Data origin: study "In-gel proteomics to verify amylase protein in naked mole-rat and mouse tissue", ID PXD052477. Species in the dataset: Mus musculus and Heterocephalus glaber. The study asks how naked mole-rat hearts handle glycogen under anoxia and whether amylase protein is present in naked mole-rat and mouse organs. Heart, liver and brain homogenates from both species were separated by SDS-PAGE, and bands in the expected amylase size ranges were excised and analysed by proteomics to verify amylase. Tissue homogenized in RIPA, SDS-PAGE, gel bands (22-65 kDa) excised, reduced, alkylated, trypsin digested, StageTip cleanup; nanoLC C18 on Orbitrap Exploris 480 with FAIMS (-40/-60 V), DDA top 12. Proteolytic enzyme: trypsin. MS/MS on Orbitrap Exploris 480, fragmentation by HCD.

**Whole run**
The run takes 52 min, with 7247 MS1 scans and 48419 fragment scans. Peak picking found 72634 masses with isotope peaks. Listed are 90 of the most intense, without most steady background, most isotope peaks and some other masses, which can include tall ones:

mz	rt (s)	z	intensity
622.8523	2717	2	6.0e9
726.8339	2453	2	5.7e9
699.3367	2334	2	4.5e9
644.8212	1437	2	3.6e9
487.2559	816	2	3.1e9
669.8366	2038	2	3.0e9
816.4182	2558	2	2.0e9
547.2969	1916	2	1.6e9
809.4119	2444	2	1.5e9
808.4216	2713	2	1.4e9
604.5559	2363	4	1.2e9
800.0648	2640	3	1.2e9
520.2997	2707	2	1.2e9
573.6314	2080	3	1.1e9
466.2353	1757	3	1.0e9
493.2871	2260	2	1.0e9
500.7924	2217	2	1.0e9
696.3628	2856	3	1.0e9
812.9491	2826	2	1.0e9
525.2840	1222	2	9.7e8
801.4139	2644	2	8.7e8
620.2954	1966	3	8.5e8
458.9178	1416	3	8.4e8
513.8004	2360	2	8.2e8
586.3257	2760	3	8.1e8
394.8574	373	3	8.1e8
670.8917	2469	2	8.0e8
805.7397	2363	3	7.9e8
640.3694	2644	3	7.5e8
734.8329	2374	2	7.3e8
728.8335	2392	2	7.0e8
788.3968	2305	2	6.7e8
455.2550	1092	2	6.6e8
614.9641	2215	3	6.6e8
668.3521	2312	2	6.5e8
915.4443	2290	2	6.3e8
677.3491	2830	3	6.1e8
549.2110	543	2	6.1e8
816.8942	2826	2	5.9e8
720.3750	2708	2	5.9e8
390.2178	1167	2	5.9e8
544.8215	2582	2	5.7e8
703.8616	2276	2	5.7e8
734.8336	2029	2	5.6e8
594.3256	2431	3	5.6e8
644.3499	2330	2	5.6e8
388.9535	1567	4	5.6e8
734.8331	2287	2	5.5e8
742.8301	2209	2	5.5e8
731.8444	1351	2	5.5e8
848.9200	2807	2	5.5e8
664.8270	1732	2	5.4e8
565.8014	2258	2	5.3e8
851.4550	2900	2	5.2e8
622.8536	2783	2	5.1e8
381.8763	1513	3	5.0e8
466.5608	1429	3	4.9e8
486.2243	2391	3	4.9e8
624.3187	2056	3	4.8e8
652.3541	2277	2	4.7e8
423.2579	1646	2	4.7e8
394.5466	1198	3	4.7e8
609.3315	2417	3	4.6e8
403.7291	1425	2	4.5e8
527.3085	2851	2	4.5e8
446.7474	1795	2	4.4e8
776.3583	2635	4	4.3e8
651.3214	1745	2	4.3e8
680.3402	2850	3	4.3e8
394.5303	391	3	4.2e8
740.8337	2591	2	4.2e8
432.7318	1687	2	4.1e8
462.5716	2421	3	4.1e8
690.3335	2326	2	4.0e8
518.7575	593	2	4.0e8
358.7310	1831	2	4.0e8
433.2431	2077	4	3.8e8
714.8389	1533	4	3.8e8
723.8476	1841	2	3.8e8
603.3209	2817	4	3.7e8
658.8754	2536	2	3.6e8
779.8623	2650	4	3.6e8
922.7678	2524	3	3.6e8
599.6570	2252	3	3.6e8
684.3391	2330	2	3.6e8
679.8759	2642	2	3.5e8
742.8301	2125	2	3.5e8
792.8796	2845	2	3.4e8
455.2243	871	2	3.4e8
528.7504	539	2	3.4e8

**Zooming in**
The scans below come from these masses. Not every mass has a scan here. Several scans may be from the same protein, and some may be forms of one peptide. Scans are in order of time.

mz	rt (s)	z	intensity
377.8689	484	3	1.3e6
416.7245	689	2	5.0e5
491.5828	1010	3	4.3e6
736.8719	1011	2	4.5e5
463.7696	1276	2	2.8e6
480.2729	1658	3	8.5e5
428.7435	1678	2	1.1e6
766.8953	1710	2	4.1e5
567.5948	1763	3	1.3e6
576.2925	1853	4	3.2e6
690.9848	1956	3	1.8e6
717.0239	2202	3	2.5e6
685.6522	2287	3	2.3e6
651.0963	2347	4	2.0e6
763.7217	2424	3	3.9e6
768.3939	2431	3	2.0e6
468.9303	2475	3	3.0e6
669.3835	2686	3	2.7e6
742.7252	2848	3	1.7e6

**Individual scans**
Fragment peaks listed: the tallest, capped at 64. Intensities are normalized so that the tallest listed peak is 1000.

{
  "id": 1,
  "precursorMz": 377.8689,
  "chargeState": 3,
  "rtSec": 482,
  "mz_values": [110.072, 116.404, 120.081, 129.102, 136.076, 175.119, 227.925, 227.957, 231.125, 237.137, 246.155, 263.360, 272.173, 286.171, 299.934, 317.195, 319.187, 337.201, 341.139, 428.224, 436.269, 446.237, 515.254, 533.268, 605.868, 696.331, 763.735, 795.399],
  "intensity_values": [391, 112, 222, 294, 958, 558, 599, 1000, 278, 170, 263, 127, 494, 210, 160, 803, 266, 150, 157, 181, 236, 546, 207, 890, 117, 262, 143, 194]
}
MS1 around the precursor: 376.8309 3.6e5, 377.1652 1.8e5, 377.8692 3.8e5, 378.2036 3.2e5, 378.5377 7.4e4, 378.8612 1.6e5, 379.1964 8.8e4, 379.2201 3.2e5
Proposed peptide: AKHVYSEAAR (0.99)
Source protein: N-acetylgalactosamine kinase (Galk2, Q68FH4, Mus musculus)
Fragment assignments: 136.076 (imm. Y) | 533.268 (y5) | 317.195 (y3) | 175.119 (y1) | 446.237 (y4) | 110.072 (imm. H) | 319.187 (b3-H2O) | 246.155 (y2) | 696.331 (y6) | 436.269 (b4) | 515.254 (y5-H2O) | 795.399 (y7) | 428.224 (y4-H2O) | 237.137 (HV internal) | 337.201 (b3)

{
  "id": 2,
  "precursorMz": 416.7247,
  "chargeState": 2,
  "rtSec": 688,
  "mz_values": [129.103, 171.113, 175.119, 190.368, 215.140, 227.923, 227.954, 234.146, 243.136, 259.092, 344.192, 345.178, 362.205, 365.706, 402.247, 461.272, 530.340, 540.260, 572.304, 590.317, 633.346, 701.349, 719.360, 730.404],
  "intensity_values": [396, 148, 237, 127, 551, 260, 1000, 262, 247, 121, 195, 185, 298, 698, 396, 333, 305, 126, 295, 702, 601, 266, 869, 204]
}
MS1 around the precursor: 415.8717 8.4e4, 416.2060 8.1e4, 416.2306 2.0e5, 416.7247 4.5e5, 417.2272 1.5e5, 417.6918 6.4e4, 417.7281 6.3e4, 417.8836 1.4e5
Proposed peptide: LEEVQSK (0.99)
Source protein: N-acetylgalactosamine kinase (Galk2, Q68FH4, Mus musculus)
Fragment assignments: 719.360 (y6) | 590.317 (y5) | 215.140 (a2) | 129.103 (y1-H2O) | 461.272 (y4) | 362.205 (y3) | 572.304 (y5-H2O) | 701.349 (y6-H2O) | 234.146 (y2) | 243.136 (b2) | 344.192 (y3-H2O) | 345.178 (y3-NH3) | 259.092 (EE internal)

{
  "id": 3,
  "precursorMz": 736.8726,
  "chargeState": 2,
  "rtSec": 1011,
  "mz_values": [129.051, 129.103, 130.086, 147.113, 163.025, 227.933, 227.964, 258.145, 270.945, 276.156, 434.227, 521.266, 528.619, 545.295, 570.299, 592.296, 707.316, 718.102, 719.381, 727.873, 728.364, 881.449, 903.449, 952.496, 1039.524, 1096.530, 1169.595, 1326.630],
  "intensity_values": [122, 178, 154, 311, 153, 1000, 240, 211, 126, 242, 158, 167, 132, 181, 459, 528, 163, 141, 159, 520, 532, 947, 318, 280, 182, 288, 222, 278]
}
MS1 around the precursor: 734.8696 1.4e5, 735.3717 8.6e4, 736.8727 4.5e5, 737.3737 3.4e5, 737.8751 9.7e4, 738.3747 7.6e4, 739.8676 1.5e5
Proposed peptide: GGARVEPVDASGTEK (0.99)
Source protein: 4-trimethylaminobutyraldehyde dehydrogenase (Aldh9a1, Q9JLJ2, Mus musculus)
Fragment assignments: 881.449 (b9) | 728.364 (precursor-NH3++) | 592.296 (y6) | 727.873 (precursor-H2O++) | 570.299 (b6) | 903.449 (y9) | 147.113 (y1) | 1096.530 (b12) | 952.496 (b10) | 1326.630 (b14) | 276.156 (y2) | 258.145 (y2-H2O) | 1039.524 (b11) | 129.103 (y1-H2O) | 521.266 (y5) | 707.316 (y7) | 434.227 (y4) | 130.086 (y1-NH3)

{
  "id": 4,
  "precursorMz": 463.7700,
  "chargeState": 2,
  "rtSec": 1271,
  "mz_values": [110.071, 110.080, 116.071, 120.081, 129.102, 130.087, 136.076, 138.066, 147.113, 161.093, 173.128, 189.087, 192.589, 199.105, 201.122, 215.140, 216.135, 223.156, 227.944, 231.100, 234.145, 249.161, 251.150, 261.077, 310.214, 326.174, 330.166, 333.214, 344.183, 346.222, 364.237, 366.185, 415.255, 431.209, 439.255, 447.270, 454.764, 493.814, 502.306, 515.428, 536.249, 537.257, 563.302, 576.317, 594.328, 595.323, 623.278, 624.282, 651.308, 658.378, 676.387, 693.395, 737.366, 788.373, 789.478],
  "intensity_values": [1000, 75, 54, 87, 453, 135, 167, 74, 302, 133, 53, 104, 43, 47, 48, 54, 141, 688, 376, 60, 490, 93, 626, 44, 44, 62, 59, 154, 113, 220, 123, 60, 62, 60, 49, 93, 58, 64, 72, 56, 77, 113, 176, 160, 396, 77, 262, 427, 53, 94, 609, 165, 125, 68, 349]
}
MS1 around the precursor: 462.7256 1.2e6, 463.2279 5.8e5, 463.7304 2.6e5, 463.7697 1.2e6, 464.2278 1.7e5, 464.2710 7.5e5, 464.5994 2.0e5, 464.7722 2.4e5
Proposed peptide: HLLTEVSK (0.99)
Source protein: Activity-regulated cytoskeleton-associated protein (Arc, Q9WV31, Mus musculus)
Fragment assignments: 110.071 (imm. H) | 223.156 (a2) | 251.150 (b2) | 676.387 (y6) | 234.145 (y2) | 129.102 (y1-H2O) | 594.328 (b5) | 789.478 (y7) | 147.113 (y1) | 346.222 (b3-H2O) | 563.302 (y5) | 693.395 (b6) | 576.317 (b5-H2O) | 333.214 (y3) | 216.135 (y2-H2O) | 130.087 (y1-NH3) | 364.237 (b3) | 344.183 (LTE internal) | 658.378 (y6-H2O) | 447.270 (b4-H2O) | 326.174 (LTE-H2O internal) | 231.100 (TE internal) | 330.166 (TEV internal) | 454.764 (precursor-H2O++) | 215.140 (LT internal)

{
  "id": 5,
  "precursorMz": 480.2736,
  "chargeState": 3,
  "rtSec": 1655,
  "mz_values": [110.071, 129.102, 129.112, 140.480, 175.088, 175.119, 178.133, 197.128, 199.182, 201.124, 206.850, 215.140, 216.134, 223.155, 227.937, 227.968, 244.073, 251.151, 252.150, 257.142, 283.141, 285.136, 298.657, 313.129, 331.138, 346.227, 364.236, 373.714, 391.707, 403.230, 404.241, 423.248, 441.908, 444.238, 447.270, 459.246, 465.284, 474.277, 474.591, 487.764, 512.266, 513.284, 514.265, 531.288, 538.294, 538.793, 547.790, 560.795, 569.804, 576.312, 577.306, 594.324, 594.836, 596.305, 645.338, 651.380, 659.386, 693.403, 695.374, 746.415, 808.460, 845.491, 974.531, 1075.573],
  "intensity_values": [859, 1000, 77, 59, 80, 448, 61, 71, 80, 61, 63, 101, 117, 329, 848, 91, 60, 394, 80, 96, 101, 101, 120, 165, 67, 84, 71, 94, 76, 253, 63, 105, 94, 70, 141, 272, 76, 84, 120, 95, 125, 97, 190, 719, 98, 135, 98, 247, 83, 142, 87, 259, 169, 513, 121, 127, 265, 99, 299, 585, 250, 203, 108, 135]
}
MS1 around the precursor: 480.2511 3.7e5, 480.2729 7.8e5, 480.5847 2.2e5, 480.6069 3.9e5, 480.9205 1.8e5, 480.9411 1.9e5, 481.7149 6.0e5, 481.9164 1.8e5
Relative to scan 4, the neutral mass is about 512.27 Da heavier. The peaks in common include scan 4's b2, b3, b5 and b6. Moved by the same mass: scan 4's y1 to 659.386 (y5 here), y2 to 746.415 (y6 here), y3 to 845.491 (y7 here), y5 to 1075.573 (y9 here).
Proposed peptide: HLLTEVSKQVER (0.99)
Source protein: Activity-regulated cytoskeleton-associated protein (Arc, Q9WV31, Mus musculus)
Fragment assignments: 110.071 (imm. H) | 531.288 (y4) | 746.415 (y6) | 175.119 (y1) | 251.151 (b2) | 223.155 (a2) | 659.386 (y5) | 594.324 (b5) | 403.230 (y3) | 845.491 (y7) | 514.265 (y4-NH3) | 594.836 (y10++) | 576.312 (b5-H2O) | 447.270 (b4-H2O) | 1075.573 (y9) | 651.380 (y11++) | 474.591 (precursor-NH3+++) | 216.134 (SK internal) | 974.531 (y8) | 423.248 (y7++) | 215.140 (LT internal) | 693.403 (b6) | 538.294 (y9++) | 513.284 (y4-H2O) | 257.142 (y4-H2O++) | 487.764 (y8++) | 373.714 (y6++) | 474.277 (precursor-H2O+++) | 346.227 (b3-H2O) | 129.112 (imm. R) | 465.284 (b4) | 364.236 (b3) | 197.128 (LT-H2O internal)

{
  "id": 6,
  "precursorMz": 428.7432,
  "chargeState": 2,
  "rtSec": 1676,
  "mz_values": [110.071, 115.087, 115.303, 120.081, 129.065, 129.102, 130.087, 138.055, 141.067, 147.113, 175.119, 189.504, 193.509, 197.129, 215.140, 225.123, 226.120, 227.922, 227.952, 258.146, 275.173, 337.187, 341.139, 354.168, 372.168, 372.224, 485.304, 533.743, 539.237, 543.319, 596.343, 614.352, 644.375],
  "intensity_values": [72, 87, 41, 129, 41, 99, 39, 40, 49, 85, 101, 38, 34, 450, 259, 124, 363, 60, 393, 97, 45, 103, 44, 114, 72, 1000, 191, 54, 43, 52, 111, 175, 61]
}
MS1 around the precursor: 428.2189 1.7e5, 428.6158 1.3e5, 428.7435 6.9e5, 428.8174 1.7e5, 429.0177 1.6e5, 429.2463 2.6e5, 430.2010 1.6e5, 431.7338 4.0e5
Proposed peptide: ELELPQK (0.99)
Source protein: Activity-regulated cytoskeleton-associated protein (Arc, Q9WV31, Mus musculus)
Fragment assignments: 372.224 (y3) | 226.120 (PQ internal) | 215.140 (a2) | 485.304 (y4) | 614.352 (y5) | 225.123 (b2-H2O) | 354.168 (b3-H2O) | 596.343 (y5-H2O) | 129.102 (y1-H2O) | 258.146 (y2-NH3) | 147.113 (y1) | 275.173 (y2) | 130.087 (y1-NH3)

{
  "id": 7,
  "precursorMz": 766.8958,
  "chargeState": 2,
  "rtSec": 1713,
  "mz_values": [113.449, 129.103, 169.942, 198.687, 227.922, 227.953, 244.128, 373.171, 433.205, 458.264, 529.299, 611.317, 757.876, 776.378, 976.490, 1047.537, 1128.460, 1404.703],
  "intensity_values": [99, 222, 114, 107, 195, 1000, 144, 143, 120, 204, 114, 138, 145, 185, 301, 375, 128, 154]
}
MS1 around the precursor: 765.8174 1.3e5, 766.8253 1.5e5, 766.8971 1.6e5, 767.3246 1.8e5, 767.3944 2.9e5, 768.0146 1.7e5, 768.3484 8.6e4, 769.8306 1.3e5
Proposed peptide: KDEIATVETINN[Deamidated]GK (0.70); else KDEIATVETIN[Deamidated]NGK (0.25)
Too few site-determining ions to place the modification firmly.
Source protein: 4-trimethylaminobutyraldehyde dehydrogenase (Aldh9a1, Q9JLJ2, Mus musculus)
Fragment assignments for the leading candidate: 1047.537 (y10) | 976.490 (y9) | 129.103 (y1-H2O) | 776.378 (y7) | 1404.703 (y13) | 757.876 (precursor-H2O++) | 244.128 (b2) | 373.171 (b3) | 433.205 (y4)

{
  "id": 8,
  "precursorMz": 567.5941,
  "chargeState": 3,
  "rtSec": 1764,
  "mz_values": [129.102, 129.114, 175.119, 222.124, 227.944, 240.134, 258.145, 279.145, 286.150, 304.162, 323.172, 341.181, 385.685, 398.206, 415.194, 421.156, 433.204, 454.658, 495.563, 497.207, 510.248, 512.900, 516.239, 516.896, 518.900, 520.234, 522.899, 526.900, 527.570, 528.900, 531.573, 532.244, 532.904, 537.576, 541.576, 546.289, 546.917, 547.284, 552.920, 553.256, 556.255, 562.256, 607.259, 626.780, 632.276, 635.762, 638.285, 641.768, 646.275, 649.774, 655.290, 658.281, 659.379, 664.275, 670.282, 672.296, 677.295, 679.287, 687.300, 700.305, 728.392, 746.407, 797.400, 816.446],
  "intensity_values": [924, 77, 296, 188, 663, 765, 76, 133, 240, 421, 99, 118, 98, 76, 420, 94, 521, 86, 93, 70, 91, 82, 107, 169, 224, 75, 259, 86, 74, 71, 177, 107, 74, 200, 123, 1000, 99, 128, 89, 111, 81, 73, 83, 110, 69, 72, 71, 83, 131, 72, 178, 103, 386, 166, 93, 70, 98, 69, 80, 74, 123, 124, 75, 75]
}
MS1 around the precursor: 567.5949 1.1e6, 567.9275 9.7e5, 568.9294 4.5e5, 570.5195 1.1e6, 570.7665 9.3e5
Proposed peptide: unassigned

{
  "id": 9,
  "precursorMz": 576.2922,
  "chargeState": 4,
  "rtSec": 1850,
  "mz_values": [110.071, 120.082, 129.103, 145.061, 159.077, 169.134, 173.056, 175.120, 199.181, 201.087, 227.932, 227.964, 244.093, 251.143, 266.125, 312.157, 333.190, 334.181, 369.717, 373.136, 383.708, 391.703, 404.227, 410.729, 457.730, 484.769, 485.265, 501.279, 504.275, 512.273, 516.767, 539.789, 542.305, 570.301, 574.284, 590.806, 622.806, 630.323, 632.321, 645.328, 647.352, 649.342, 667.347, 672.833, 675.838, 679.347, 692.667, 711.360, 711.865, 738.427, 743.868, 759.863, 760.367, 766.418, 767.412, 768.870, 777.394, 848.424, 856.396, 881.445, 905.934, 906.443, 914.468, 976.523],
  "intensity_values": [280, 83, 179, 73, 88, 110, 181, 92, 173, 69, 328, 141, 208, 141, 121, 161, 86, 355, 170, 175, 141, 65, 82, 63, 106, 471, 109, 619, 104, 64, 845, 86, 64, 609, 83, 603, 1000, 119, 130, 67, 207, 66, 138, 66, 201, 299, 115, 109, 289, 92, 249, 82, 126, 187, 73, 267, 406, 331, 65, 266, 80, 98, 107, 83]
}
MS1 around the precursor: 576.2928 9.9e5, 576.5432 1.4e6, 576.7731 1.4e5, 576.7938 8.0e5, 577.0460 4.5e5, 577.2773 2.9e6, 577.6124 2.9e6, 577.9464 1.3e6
Against scan 3, this peptide measures about 829.41 Da heavier. Shared peaks include scan 3's b6 and b9. Moved by the same mass: scan 3's y1 to 976.523 (y9 here).
Proposed peptide: GGARVEPVDASGTEKAFEPATGR (0.99)
Source protein: 4-trimethylaminobutyraldehyde dehydrogenase (Aldh9a1, Q9JLJ2, Mus musculus)
Fragment assignments: 501.279 (y5) | 570.301 (b6) | 777.394 (y7) | 334.181 (b7++) | 848.424 (y8) | 768.870 (y15++) | 881.445 (b9) | 675.838 (y13++) | 766.418 (b8) | 312.157 (PVD internal) | 251.143 (y5++) | 667.347 (b7) | 632.321 (y12++) | 760.367 (y7-NH3) | 630.323 (y6) | 711.360 (y14++) | 738.427 (a8) | 175.120 (y1) | 333.190 (y3) | 120.082 (imm. F) | 976.523 (y9) | 404.227 (y4) | 759.863 (y15-H2O++) | 649.342 (b7-H2O) | 542.305 (a6)

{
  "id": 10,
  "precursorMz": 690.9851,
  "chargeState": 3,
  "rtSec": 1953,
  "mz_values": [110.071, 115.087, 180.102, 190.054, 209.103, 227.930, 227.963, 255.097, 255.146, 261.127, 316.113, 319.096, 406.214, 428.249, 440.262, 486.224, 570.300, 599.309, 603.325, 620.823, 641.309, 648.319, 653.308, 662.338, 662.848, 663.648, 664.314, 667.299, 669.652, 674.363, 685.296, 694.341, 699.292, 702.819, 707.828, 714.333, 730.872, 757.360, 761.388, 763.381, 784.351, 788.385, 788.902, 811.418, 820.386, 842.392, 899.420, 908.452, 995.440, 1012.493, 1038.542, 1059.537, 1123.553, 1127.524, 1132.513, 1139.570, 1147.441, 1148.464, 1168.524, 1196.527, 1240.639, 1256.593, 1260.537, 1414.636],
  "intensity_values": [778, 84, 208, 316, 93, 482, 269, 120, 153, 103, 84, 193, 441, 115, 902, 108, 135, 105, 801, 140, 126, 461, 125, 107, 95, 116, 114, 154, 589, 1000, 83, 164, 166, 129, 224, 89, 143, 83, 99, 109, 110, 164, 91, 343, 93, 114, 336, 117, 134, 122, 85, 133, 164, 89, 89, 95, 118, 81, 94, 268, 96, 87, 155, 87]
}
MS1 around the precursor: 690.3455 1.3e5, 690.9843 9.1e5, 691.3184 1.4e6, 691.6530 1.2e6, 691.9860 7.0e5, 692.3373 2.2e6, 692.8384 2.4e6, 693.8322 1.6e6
Proposed peptide: [Acetyl]-M[Oxidation]ELDHM[Oxidation]TTGGLHAYPAPR (0.99)
Source protein: Activity-regulated cytoskeleton-associated protein (Arc, Q9WV31, Mus musculus)
Fragment assignments: 674.363 (y6) | 440.262 (y4) | 603.325 (y5) | 110.071 (imm. H) | 669.652 (precursor-CH4SO+++) | 406.214 (y7++) | 811.418 (y7) | 190.054 (b1) | 1196.527 (b11-CH4SO) | 319.096 (b2) | 699.292 (b12++) | 788.385 (y15-CH4SO++) | 694.341 (y13++) | 1260.537 (b11) | 255.146 (y2-NH3) | 620.823 (y12++) | 570.300 (y11++) | 255.097 (b2-CH4SO) | 1147.441 (b10) | 1240.639 (y12) | 820.386 (y15++) | 209.103 (HA internal) | 1038.542 (y10) | 685.296 (precursor-NH3+++)

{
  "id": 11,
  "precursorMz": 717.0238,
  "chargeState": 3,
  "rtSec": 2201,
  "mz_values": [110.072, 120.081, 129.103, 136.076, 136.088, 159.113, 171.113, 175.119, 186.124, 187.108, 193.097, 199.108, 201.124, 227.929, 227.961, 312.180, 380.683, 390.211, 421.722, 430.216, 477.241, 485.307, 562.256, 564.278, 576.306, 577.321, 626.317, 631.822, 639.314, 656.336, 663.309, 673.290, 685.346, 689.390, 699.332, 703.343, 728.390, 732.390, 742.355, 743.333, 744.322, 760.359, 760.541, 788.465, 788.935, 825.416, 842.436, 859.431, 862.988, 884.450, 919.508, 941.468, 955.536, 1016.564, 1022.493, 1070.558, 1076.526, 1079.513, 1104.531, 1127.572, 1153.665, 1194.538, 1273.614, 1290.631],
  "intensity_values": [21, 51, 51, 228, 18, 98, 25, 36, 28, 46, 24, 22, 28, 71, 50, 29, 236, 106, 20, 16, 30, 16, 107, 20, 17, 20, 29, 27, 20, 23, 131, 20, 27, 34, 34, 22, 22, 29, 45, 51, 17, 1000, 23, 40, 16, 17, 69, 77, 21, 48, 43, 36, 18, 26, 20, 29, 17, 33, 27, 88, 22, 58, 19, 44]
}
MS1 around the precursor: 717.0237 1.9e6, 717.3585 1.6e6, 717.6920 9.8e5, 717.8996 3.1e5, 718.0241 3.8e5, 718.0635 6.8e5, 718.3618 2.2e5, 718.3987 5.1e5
Proposed peptide: SVGKLENNLDGYVPTGDSQR (0.99)
Source protein: Activity-regulated cytoskeleton-associated protein (Arc, Q9WV31, Mus musculus)
Fragment assignments: 760.359 (y7) | 380.683 (y7++) | 136.076 (imm. Y) | 663.309 (y6) | 562.256 (y5) | 390.211 (y3) | 159.113 (a2) | 1127.572 (b11) | 859.431 (y8) | 842.436 (b8) | 1194.538 (y11) | 743.333 (y7-NH3) | 187.108 (b2) | 742.355 (y7-H2O) | 1290.631 (b12) | 175.119 (y1) | 1079.513 (y10) | 1070.558 (b10) | 186.124 (GK internal) | 171.113 (PT-CO internal) | 199.108 (PT internal) | 728.390 (b7) | 421.722 (b8++) | 1022.493 (y9) | 1273.614 (b12-NH3) | 955.536 (b9) | 825.416 (b8-NH3) | 485.307 (b5) | 430.216 (y8++)

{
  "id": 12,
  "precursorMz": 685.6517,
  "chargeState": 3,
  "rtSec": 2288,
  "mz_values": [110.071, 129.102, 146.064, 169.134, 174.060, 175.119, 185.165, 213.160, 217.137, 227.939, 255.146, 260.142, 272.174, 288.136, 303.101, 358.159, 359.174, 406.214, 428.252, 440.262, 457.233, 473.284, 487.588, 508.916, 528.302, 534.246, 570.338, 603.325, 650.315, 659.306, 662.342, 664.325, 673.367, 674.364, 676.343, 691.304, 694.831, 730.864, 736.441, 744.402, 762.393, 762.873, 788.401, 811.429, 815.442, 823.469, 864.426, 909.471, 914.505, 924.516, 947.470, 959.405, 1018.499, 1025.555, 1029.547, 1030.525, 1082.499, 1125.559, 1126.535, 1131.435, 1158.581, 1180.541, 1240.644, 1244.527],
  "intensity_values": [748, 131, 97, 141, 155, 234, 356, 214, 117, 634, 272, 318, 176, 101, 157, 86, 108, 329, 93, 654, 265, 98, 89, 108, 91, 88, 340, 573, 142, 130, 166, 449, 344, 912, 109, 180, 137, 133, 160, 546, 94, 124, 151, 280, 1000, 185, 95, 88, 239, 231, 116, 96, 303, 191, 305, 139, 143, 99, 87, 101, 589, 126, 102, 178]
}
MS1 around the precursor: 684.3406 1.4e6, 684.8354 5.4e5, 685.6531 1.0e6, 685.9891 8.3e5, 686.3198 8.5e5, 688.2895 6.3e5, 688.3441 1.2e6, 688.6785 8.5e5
Against scan 10, the neutral mass is about 16.00 Da lighter. Shared peaks include that scan's y4, y5, y6, y7, y7++ and y12. Shifted by that mass, divided by the ion's charge: scan 10's b1 to 174.060, b2 to 303.101, b10 to 1131.435, b11 to 1244.527, b12++ to 691.304.
Proposed peptide: [Acetyl]-MELDHM[Oxidation]TTGGLHAYPAPR (0.99)
Source protein: Activity-regulated cytoskeleton-associated protein (Arc, Q9WV31, Mus musculus)
Fragment assignments: 674.364 (y6) | 110.071 (imm. H) | 440.262 (y4) | 603.325 (y5) | 664.325 (precursor-CH4SO+++) | 406.214 (y7++) | 811.429 (y7) | 255.146 (y2-NH3) | 175.119 (y1) | 924.516 (y8) | 691.304 (b12++) | 1244.527 (b11) | 272.174 (y2) | 303.101 (b2) | 174.060 (b1) | 762.873 (y14++) | 1240.644 (y12) | 1131.435 (b10) | 146.064 (a1) | 358.159 (ELD internal)
Probable co-eluting peptide: VLEDVAAAEQGLR/2 at m/z 685.87, with 213.160 (b2) | 457.233 (b4) | 473.284 (y4) | 673.367 (y6) | 744.402 (y7) | 815.442 (y8) | 914.505 (y9) | 1158.581 (y11)

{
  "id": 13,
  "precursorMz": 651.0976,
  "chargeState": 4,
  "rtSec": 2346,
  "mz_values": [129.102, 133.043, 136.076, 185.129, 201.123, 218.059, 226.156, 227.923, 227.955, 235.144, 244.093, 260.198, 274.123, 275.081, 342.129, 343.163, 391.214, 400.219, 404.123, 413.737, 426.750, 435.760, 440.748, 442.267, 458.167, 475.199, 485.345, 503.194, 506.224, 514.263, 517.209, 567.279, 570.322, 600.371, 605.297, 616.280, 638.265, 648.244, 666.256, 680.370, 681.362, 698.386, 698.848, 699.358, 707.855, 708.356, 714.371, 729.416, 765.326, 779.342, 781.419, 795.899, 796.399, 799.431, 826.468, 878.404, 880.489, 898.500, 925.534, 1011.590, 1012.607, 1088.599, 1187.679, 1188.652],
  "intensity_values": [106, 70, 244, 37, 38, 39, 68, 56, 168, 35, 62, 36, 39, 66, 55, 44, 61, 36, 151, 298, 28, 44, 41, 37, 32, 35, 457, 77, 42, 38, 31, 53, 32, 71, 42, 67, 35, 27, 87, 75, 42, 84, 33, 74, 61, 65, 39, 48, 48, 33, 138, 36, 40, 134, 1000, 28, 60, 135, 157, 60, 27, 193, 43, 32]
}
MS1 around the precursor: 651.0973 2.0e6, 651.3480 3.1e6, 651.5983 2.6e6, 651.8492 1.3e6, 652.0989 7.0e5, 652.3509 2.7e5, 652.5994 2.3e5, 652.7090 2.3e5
Proposed peptide: LAKEQGATVLC[Carbamidomethyl]GGEVYVPEDPKLK (0.99)
Source protein: 4-trimethylaminobutyraldehyde dehydrogenase (Aldh9a1, Q9JLJ2, Mus musculus)
Fragment assignments: 826.468 (y7) | 485.345 (y4) | 413.737 (y7++) | 136.076 (imm. Y) | 1088.599 (y9) | 925.534 (y8) | 404.123 (C[Carbamidomethyl]GGE internal) | 781.419 (b8-H2O) | 898.500 (b9) | 799.431 (b8) | 129.102 (y1-H2O) | 698.386 (b7) | 680.370 (b7-H2O) | 600.371 (y5) | 133.043 (imm. C(cam)) | 226.156 (PK internal) | 275.081 (C[Carbamidomethyl]GG internal) | 708.356 (b14++ isotope) | 244.093 (GGE internal) | 391.214 (b8-H2O++) | 707.855 (b14++) | 1011.590 (b10) | 880.489 (b9-H2O) | 342.129 (PED internal) | 567.279 (PEDPK internal) | 729.416 (y6) | 343.163 (GGEV internal) | 1187.679 (y10) | 681.362 (b7-NH3) | 440.748 (b9-H2O++) | 796.399 (y14++ isotope) | 218.059 (C[Carbamidomethyl]G internal) | 274.123 (LC[Carbamidomethyl] internal) | 201.123 (TV internal) | 185.129 (b2) | 442.267 (b4) | 795.899 (y14++) | 260.198 (y2) | 400.219 (b8++) | 698.848 (b14-H2O++) | 570.322 (b5)

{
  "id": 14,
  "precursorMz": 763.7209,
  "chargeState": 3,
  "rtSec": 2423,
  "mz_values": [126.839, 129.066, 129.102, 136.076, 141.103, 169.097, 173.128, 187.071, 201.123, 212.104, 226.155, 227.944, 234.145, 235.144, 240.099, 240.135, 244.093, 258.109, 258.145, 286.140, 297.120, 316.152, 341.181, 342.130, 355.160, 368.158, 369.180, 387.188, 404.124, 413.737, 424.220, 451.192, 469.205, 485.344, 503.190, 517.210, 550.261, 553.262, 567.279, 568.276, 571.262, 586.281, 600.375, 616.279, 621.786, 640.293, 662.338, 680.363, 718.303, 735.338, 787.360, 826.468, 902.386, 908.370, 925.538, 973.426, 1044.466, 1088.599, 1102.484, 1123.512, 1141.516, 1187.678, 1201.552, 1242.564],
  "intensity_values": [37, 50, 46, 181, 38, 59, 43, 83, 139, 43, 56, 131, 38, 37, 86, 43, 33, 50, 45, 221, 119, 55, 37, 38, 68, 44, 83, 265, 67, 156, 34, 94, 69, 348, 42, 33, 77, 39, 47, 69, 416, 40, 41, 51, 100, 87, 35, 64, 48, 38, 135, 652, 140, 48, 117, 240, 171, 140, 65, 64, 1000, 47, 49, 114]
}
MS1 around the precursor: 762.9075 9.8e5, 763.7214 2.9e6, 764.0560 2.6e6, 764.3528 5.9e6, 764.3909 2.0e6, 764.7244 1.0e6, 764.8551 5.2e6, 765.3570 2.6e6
Against scan 13, this peptide measures about 312.22 Da lighter. Shared peaks include scan 13's y4, y5, y7, y7++, y8, y9 and y10. Moved by the same mass: scan 13's b5 to 258.109 (b2 here), b9 to 586.281 (b6 here).
Proposed peptide: EQGATVLC[Carbamidomethyl]GGEVYVPEDPKLK (0.90)
Source protein: 4-trimethylaminobutyraldehyde dehydrogenase (Aldh9a1, Q9JLJ2, Mus musculus)
Fragment assignments: 826.468 (y7) | 485.344 (y4) | 286.140 (GEV internal) | 136.076 (imm. Y) | 413.737 (y7++) | 1088.599 (y9) | 297.120 (b3-H2O) | 925.538 (y8) | 240.099 (b2-H2O) | 469.205 (b5-H2O) | 568.276 (b6-H2O) | 404.124 (C[Carbamidomethyl]GGE internal) | 1102.484 (b11) | 680.363 (PEDPKL internal) | 258.109 (b2) | 1201.552 (b12) | 567.279 (PEDPK internal) | 1187.678 (y10) | 129.102 (y1-H2O) | 368.158 (b4-H2O) | 600.375 (y5) | 586.281 (b6) | 342.130 (PED internal) | 341.181 (DPK internal) | 244.093 (GGE internal)

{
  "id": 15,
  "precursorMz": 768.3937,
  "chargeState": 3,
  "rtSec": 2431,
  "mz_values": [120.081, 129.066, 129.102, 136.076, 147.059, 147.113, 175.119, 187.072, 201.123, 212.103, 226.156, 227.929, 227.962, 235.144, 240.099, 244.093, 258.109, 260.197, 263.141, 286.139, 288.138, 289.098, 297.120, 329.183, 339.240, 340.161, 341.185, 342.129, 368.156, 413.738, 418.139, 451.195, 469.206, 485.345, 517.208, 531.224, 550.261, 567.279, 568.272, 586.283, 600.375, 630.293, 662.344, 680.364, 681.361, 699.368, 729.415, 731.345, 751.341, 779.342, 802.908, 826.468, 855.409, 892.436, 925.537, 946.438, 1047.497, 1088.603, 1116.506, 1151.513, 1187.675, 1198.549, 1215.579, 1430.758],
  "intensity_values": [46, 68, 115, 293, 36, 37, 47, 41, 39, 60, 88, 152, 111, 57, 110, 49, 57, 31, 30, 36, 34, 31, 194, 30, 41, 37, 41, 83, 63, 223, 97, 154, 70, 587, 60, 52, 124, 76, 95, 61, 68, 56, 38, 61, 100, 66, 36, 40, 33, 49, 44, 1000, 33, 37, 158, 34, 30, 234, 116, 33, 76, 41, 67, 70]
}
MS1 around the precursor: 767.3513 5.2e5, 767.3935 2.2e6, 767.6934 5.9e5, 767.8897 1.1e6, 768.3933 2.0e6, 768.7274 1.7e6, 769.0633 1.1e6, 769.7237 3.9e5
Compared with scan 14, the neutral mass is about 14.02 Da heavier. Recurring here: scan 14's b6, y4, y5, y7, y7++, y8, y9 and y10. Shifted by that mass: that scan's b11 to 1116.506, b12 to 1215.579.
Proposed peptide: EQGATVLC[Propionamide]GGEVYVPEDPKLK (0.90)
Source protein: 4-trimethylaminobutyraldehyde dehydrogenase (Aldh9a1, Q9JLJ2, Mus musculus)
Fragment assignments: 826.468 (y7) | 485.345 (y4) | 136.076 (imm. Y) | 1088.603 (y9) | 413.738 (y7++) | 297.120 (b3-H2O) | 925.537 (y8) | 1116.506 (b11) | 129.102 (y1-H2O) | 240.099 (b2-H2O) | 681.361 (b7-H2O) | 418.139 (C[Propionamide]GGE internal) | 568.272 (b6-H2O) | 226.156 (PK internal) | 342.129 (PED internal) | 1187.675 (y10) | 567.279 (PEDPK internal) | 469.206 (b5-H2O) | 1430.758 (y13) | 600.375 (y5) | 129.066 (GA internal) | 1215.579 (b12) | 699.368 (b7) | 368.156 (b4-H2O) | 680.364 (PEDPKL internal) | 586.283 (b6) | 235.144 (VY-CO internal) | 258.109 (b2) | 244.093 (GGE internal) | 802.908 (y14++) | 187.072 (GE internal) | 339.240 (PKL internal) | 1198.549 (b12-NH3) | 341.185 (DPK internal) | 201.123 (TV internal) | 147.113 (y1) | 286.139 (GEV internal) | 729.415 (y6) | 288.138 (LC[Propionamide] internal) | 855.409 (b8-H2O) | 260.197 (y2) | 289.098 (C[Propionamide]GG internal) | 329.183 (GATV internal) | 263.141 (VY internal)

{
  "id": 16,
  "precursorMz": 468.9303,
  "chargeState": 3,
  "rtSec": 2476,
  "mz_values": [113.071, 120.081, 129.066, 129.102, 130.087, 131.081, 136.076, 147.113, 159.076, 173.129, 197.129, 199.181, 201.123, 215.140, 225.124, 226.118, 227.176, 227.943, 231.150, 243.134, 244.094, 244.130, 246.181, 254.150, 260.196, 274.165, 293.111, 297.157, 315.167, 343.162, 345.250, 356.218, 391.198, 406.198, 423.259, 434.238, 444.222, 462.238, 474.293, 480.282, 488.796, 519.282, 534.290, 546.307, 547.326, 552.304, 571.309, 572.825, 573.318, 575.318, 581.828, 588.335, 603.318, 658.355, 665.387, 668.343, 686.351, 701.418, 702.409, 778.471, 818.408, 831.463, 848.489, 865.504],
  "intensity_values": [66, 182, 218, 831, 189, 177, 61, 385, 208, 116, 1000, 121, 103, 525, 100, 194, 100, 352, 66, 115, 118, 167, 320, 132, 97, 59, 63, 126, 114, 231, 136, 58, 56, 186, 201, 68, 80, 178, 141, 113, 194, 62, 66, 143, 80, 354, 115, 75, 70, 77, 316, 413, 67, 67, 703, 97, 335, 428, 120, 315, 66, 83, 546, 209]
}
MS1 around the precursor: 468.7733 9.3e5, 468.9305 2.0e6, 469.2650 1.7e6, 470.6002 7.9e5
Proposed peptide: EIADKFINEVVK (0.99)
Source protein: 4-trimethylaminobutyraldehyde dehydrogenase (Aldh9a1, Q9JLJ2, Mus musculus)
Fragment assignments: 129.102 (y1-H2O) | 848.489 (y7) | 215.140 (a2) | 701.418 (y6) | 588.335 (y5) | 147.113 (y1) | 686.351 (b6-H2O) | 246.181 (y2) | 581.828 (y10++) | 343.162 (NEV internal) | 488.796 (y8++) | 130.087 (y1-NH3) | 120.081 (imm. F) | 462.238 (ADKF internal) | 546.307 (y9++) | 474.293 (y4) | 345.250 (y3) | 173.129 (y3++) | 571.309 (y5-NH3) | 243.134 (b2) | 315.167 (ADK internal) | 480.282 (y8-NH3++) | 225.124 (b2-H2O) | 831.463 (y7-NH3) | 572.825 (y10-H2O++) | 573.318 (y10-NH3++) | 391.198 (DKF internal)

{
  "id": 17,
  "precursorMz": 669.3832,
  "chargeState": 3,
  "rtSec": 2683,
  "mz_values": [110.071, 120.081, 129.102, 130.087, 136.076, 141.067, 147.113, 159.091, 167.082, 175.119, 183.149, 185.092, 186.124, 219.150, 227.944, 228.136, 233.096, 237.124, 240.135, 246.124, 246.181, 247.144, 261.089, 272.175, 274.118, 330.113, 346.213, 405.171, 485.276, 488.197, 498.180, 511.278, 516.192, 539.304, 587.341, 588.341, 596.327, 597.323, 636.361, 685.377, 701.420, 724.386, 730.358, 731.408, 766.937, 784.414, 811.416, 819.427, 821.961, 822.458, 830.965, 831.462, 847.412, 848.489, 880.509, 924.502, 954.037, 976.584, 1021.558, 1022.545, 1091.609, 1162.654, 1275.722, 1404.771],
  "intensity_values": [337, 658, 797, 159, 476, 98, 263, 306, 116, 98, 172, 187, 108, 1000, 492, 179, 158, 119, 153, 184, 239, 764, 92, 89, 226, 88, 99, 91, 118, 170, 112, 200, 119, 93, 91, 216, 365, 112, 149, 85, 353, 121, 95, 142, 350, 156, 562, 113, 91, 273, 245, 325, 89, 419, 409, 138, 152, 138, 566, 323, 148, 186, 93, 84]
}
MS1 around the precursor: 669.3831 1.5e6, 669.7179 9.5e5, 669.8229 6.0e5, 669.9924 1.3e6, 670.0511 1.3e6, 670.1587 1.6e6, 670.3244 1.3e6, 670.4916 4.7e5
Compared with scan 16, the neutral mass is about 601.36 Da heavier. The peaks in common include that scan's y1, y2, y5, y6 and y7.
Proposed peptide: VFVQKEIADKFINEVVK (0.99)
Source protein: 4-trimethylaminobutyraldehyde dehydrogenase (Aldh9a1, Q9JLJ2, Mus musculus)
Fragment assignments: 219.150 (a2) | 129.102 (y1-H2O) | 247.144 (b2) | 120.081 (imm. F) | 848.489 (y7) | 880.509 (y15++) | 701.420 (y6) | 766.937 (b13++) | 831.462 (y14++ isotope) | 147.113 (y1) | 830.965 (y14++) | 246.181 (y2) | 588.341 (y5) | 1162.654 (y10) | 228.136 (VQ internal) | 130.087 (y1-NH3) | 954.037 (y16++) | 636.361 (y16+++) | 1091.609 (y9) | 731.408 (b6) | 976.584 (y8) | 485.276 (VQKE internal) | 346.213 (b3) | 1275.722 (y11) | 821.961 (y14-H2O++) | 587.341 (y15+++) | 1404.771 (y12)

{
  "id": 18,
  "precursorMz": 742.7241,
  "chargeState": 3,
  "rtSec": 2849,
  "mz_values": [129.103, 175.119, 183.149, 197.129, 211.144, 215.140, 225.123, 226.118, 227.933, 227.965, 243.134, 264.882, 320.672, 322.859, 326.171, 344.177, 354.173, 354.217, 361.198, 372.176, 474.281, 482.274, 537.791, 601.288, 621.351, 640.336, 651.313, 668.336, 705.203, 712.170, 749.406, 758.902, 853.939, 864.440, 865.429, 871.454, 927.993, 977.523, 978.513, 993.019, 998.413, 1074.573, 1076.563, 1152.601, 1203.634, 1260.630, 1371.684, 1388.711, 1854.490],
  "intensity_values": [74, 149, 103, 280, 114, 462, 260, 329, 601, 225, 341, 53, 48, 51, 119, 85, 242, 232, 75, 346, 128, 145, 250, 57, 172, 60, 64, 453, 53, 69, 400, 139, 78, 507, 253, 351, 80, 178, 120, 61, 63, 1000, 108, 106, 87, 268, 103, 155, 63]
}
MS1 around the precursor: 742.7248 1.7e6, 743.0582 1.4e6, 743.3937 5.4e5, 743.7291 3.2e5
Proposed peptide: ELELPQKQGEPLDQFLWR (0.99)
Source protein: Activity-regulated cytoskeleton-associated protein (Arc, Q9WV31, Mus musculus)
Fragment assignments: 1074.573 (y8) | 864.440 (y6) | 215.140 (a2) | 668.336 (PQKQGE internal) | 749.406 (y5) | 871.454 (y14++) | 372.176 (b3) | 243.134 (b2) | 226.118 (PQ internal) | 1260.630 (y10) | 225.123 (b2-H2O) | 537.791 (y8++) | 354.173 (b3-H2O) | 354.217 (PQK internal) | 977.523 (y7) | 621.351 (y4) | 1388.711 (y11) | 175.119 (y1) | 482.274 (PQKQ internal) | 758.902 (y12++) | 474.281 (y3) | 326.171 (PLD internal) | 211.144 (LP internal) | 1152.601 (b10) | 183.149 (LP-CO internal) | 1371.684 (y11-NH3) | 1203.634 (y9) | 344.177 (a3) | 927.993 (y15++) | 361.198 (y2)

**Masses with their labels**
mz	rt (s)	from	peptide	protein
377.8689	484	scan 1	AKHVYSEAAR	Galk2
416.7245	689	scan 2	LEEVQSK	Galk2
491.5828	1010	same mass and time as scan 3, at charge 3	GGARVEPVDASGTEK	Aldh9a1
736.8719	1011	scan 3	GGARVEPVDASGTEK	Aldh9a1
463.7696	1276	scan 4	HLLTEVSK	Arc
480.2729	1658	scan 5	HLLTEVSKQVER	Arc
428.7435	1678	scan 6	ELELPQK	Arc
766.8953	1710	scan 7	KDEIATVETINN[Deamidated]GK (site uncertain)	Aldh9a1
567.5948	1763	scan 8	unlabelled	-
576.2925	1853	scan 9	GGARVEPVDASGTEKAFEPATGR	Aldh9a1
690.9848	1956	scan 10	[Acetyl]-M[Oxidation]ELDHM[Oxidation]TTGGLHAYPAPR	Arc
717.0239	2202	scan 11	SVGKLENNLDGYVPTGDSQR	Arc
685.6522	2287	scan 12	[Acetyl]-MELDHM[Oxidation]TTGGLHAYPAPR	Arc
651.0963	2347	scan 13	LAKEQGATVLC[Carbamidomethyl]GGEVYVPEDPKLK	Aldh9a1
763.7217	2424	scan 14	EQGATVLC[Carbamidomethyl]GGEVYVPEDPKLK	Aldh9a1
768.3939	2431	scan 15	EQGATVLC[Propionamide]GGEVYVPEDPKLK	Aldh9a1
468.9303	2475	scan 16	EIADKFINEVVK	Aldh9a1
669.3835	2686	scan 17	VFVQKEIADKFINEVVK	Aldh9a1
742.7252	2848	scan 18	ELELPQKQGEPLDQFLWR	Arc

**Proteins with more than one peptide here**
- Scans 1 and 2: 2 peptides of N-acetylgalactosamine kinase (Galk2, Q68FH4, Mus musculus). These scans cover residues 268-274 and 332-341 of its 458 residues.
- Scans 3, 7, 9, 13, 14, 15, 16 and 17: 7 peptides of 4-trimethylaminobutyraldehyde dehydrogenase (Aldh9a1, Q9JLJ2, Mus musculus). These scans cover residues 16-38, 88-101, 294-310 and 345-368 of its 494 residues.
- Scans 4, 5, 6, 10, 11, 12 and 18: 6 peptides of Activity-regulated cytoskeleton-associated protein (Arc, Q9WV31, Mus musculus). These scans cover residues 1-18, 48-59, 67-86 and 287-304 of its 396 residues.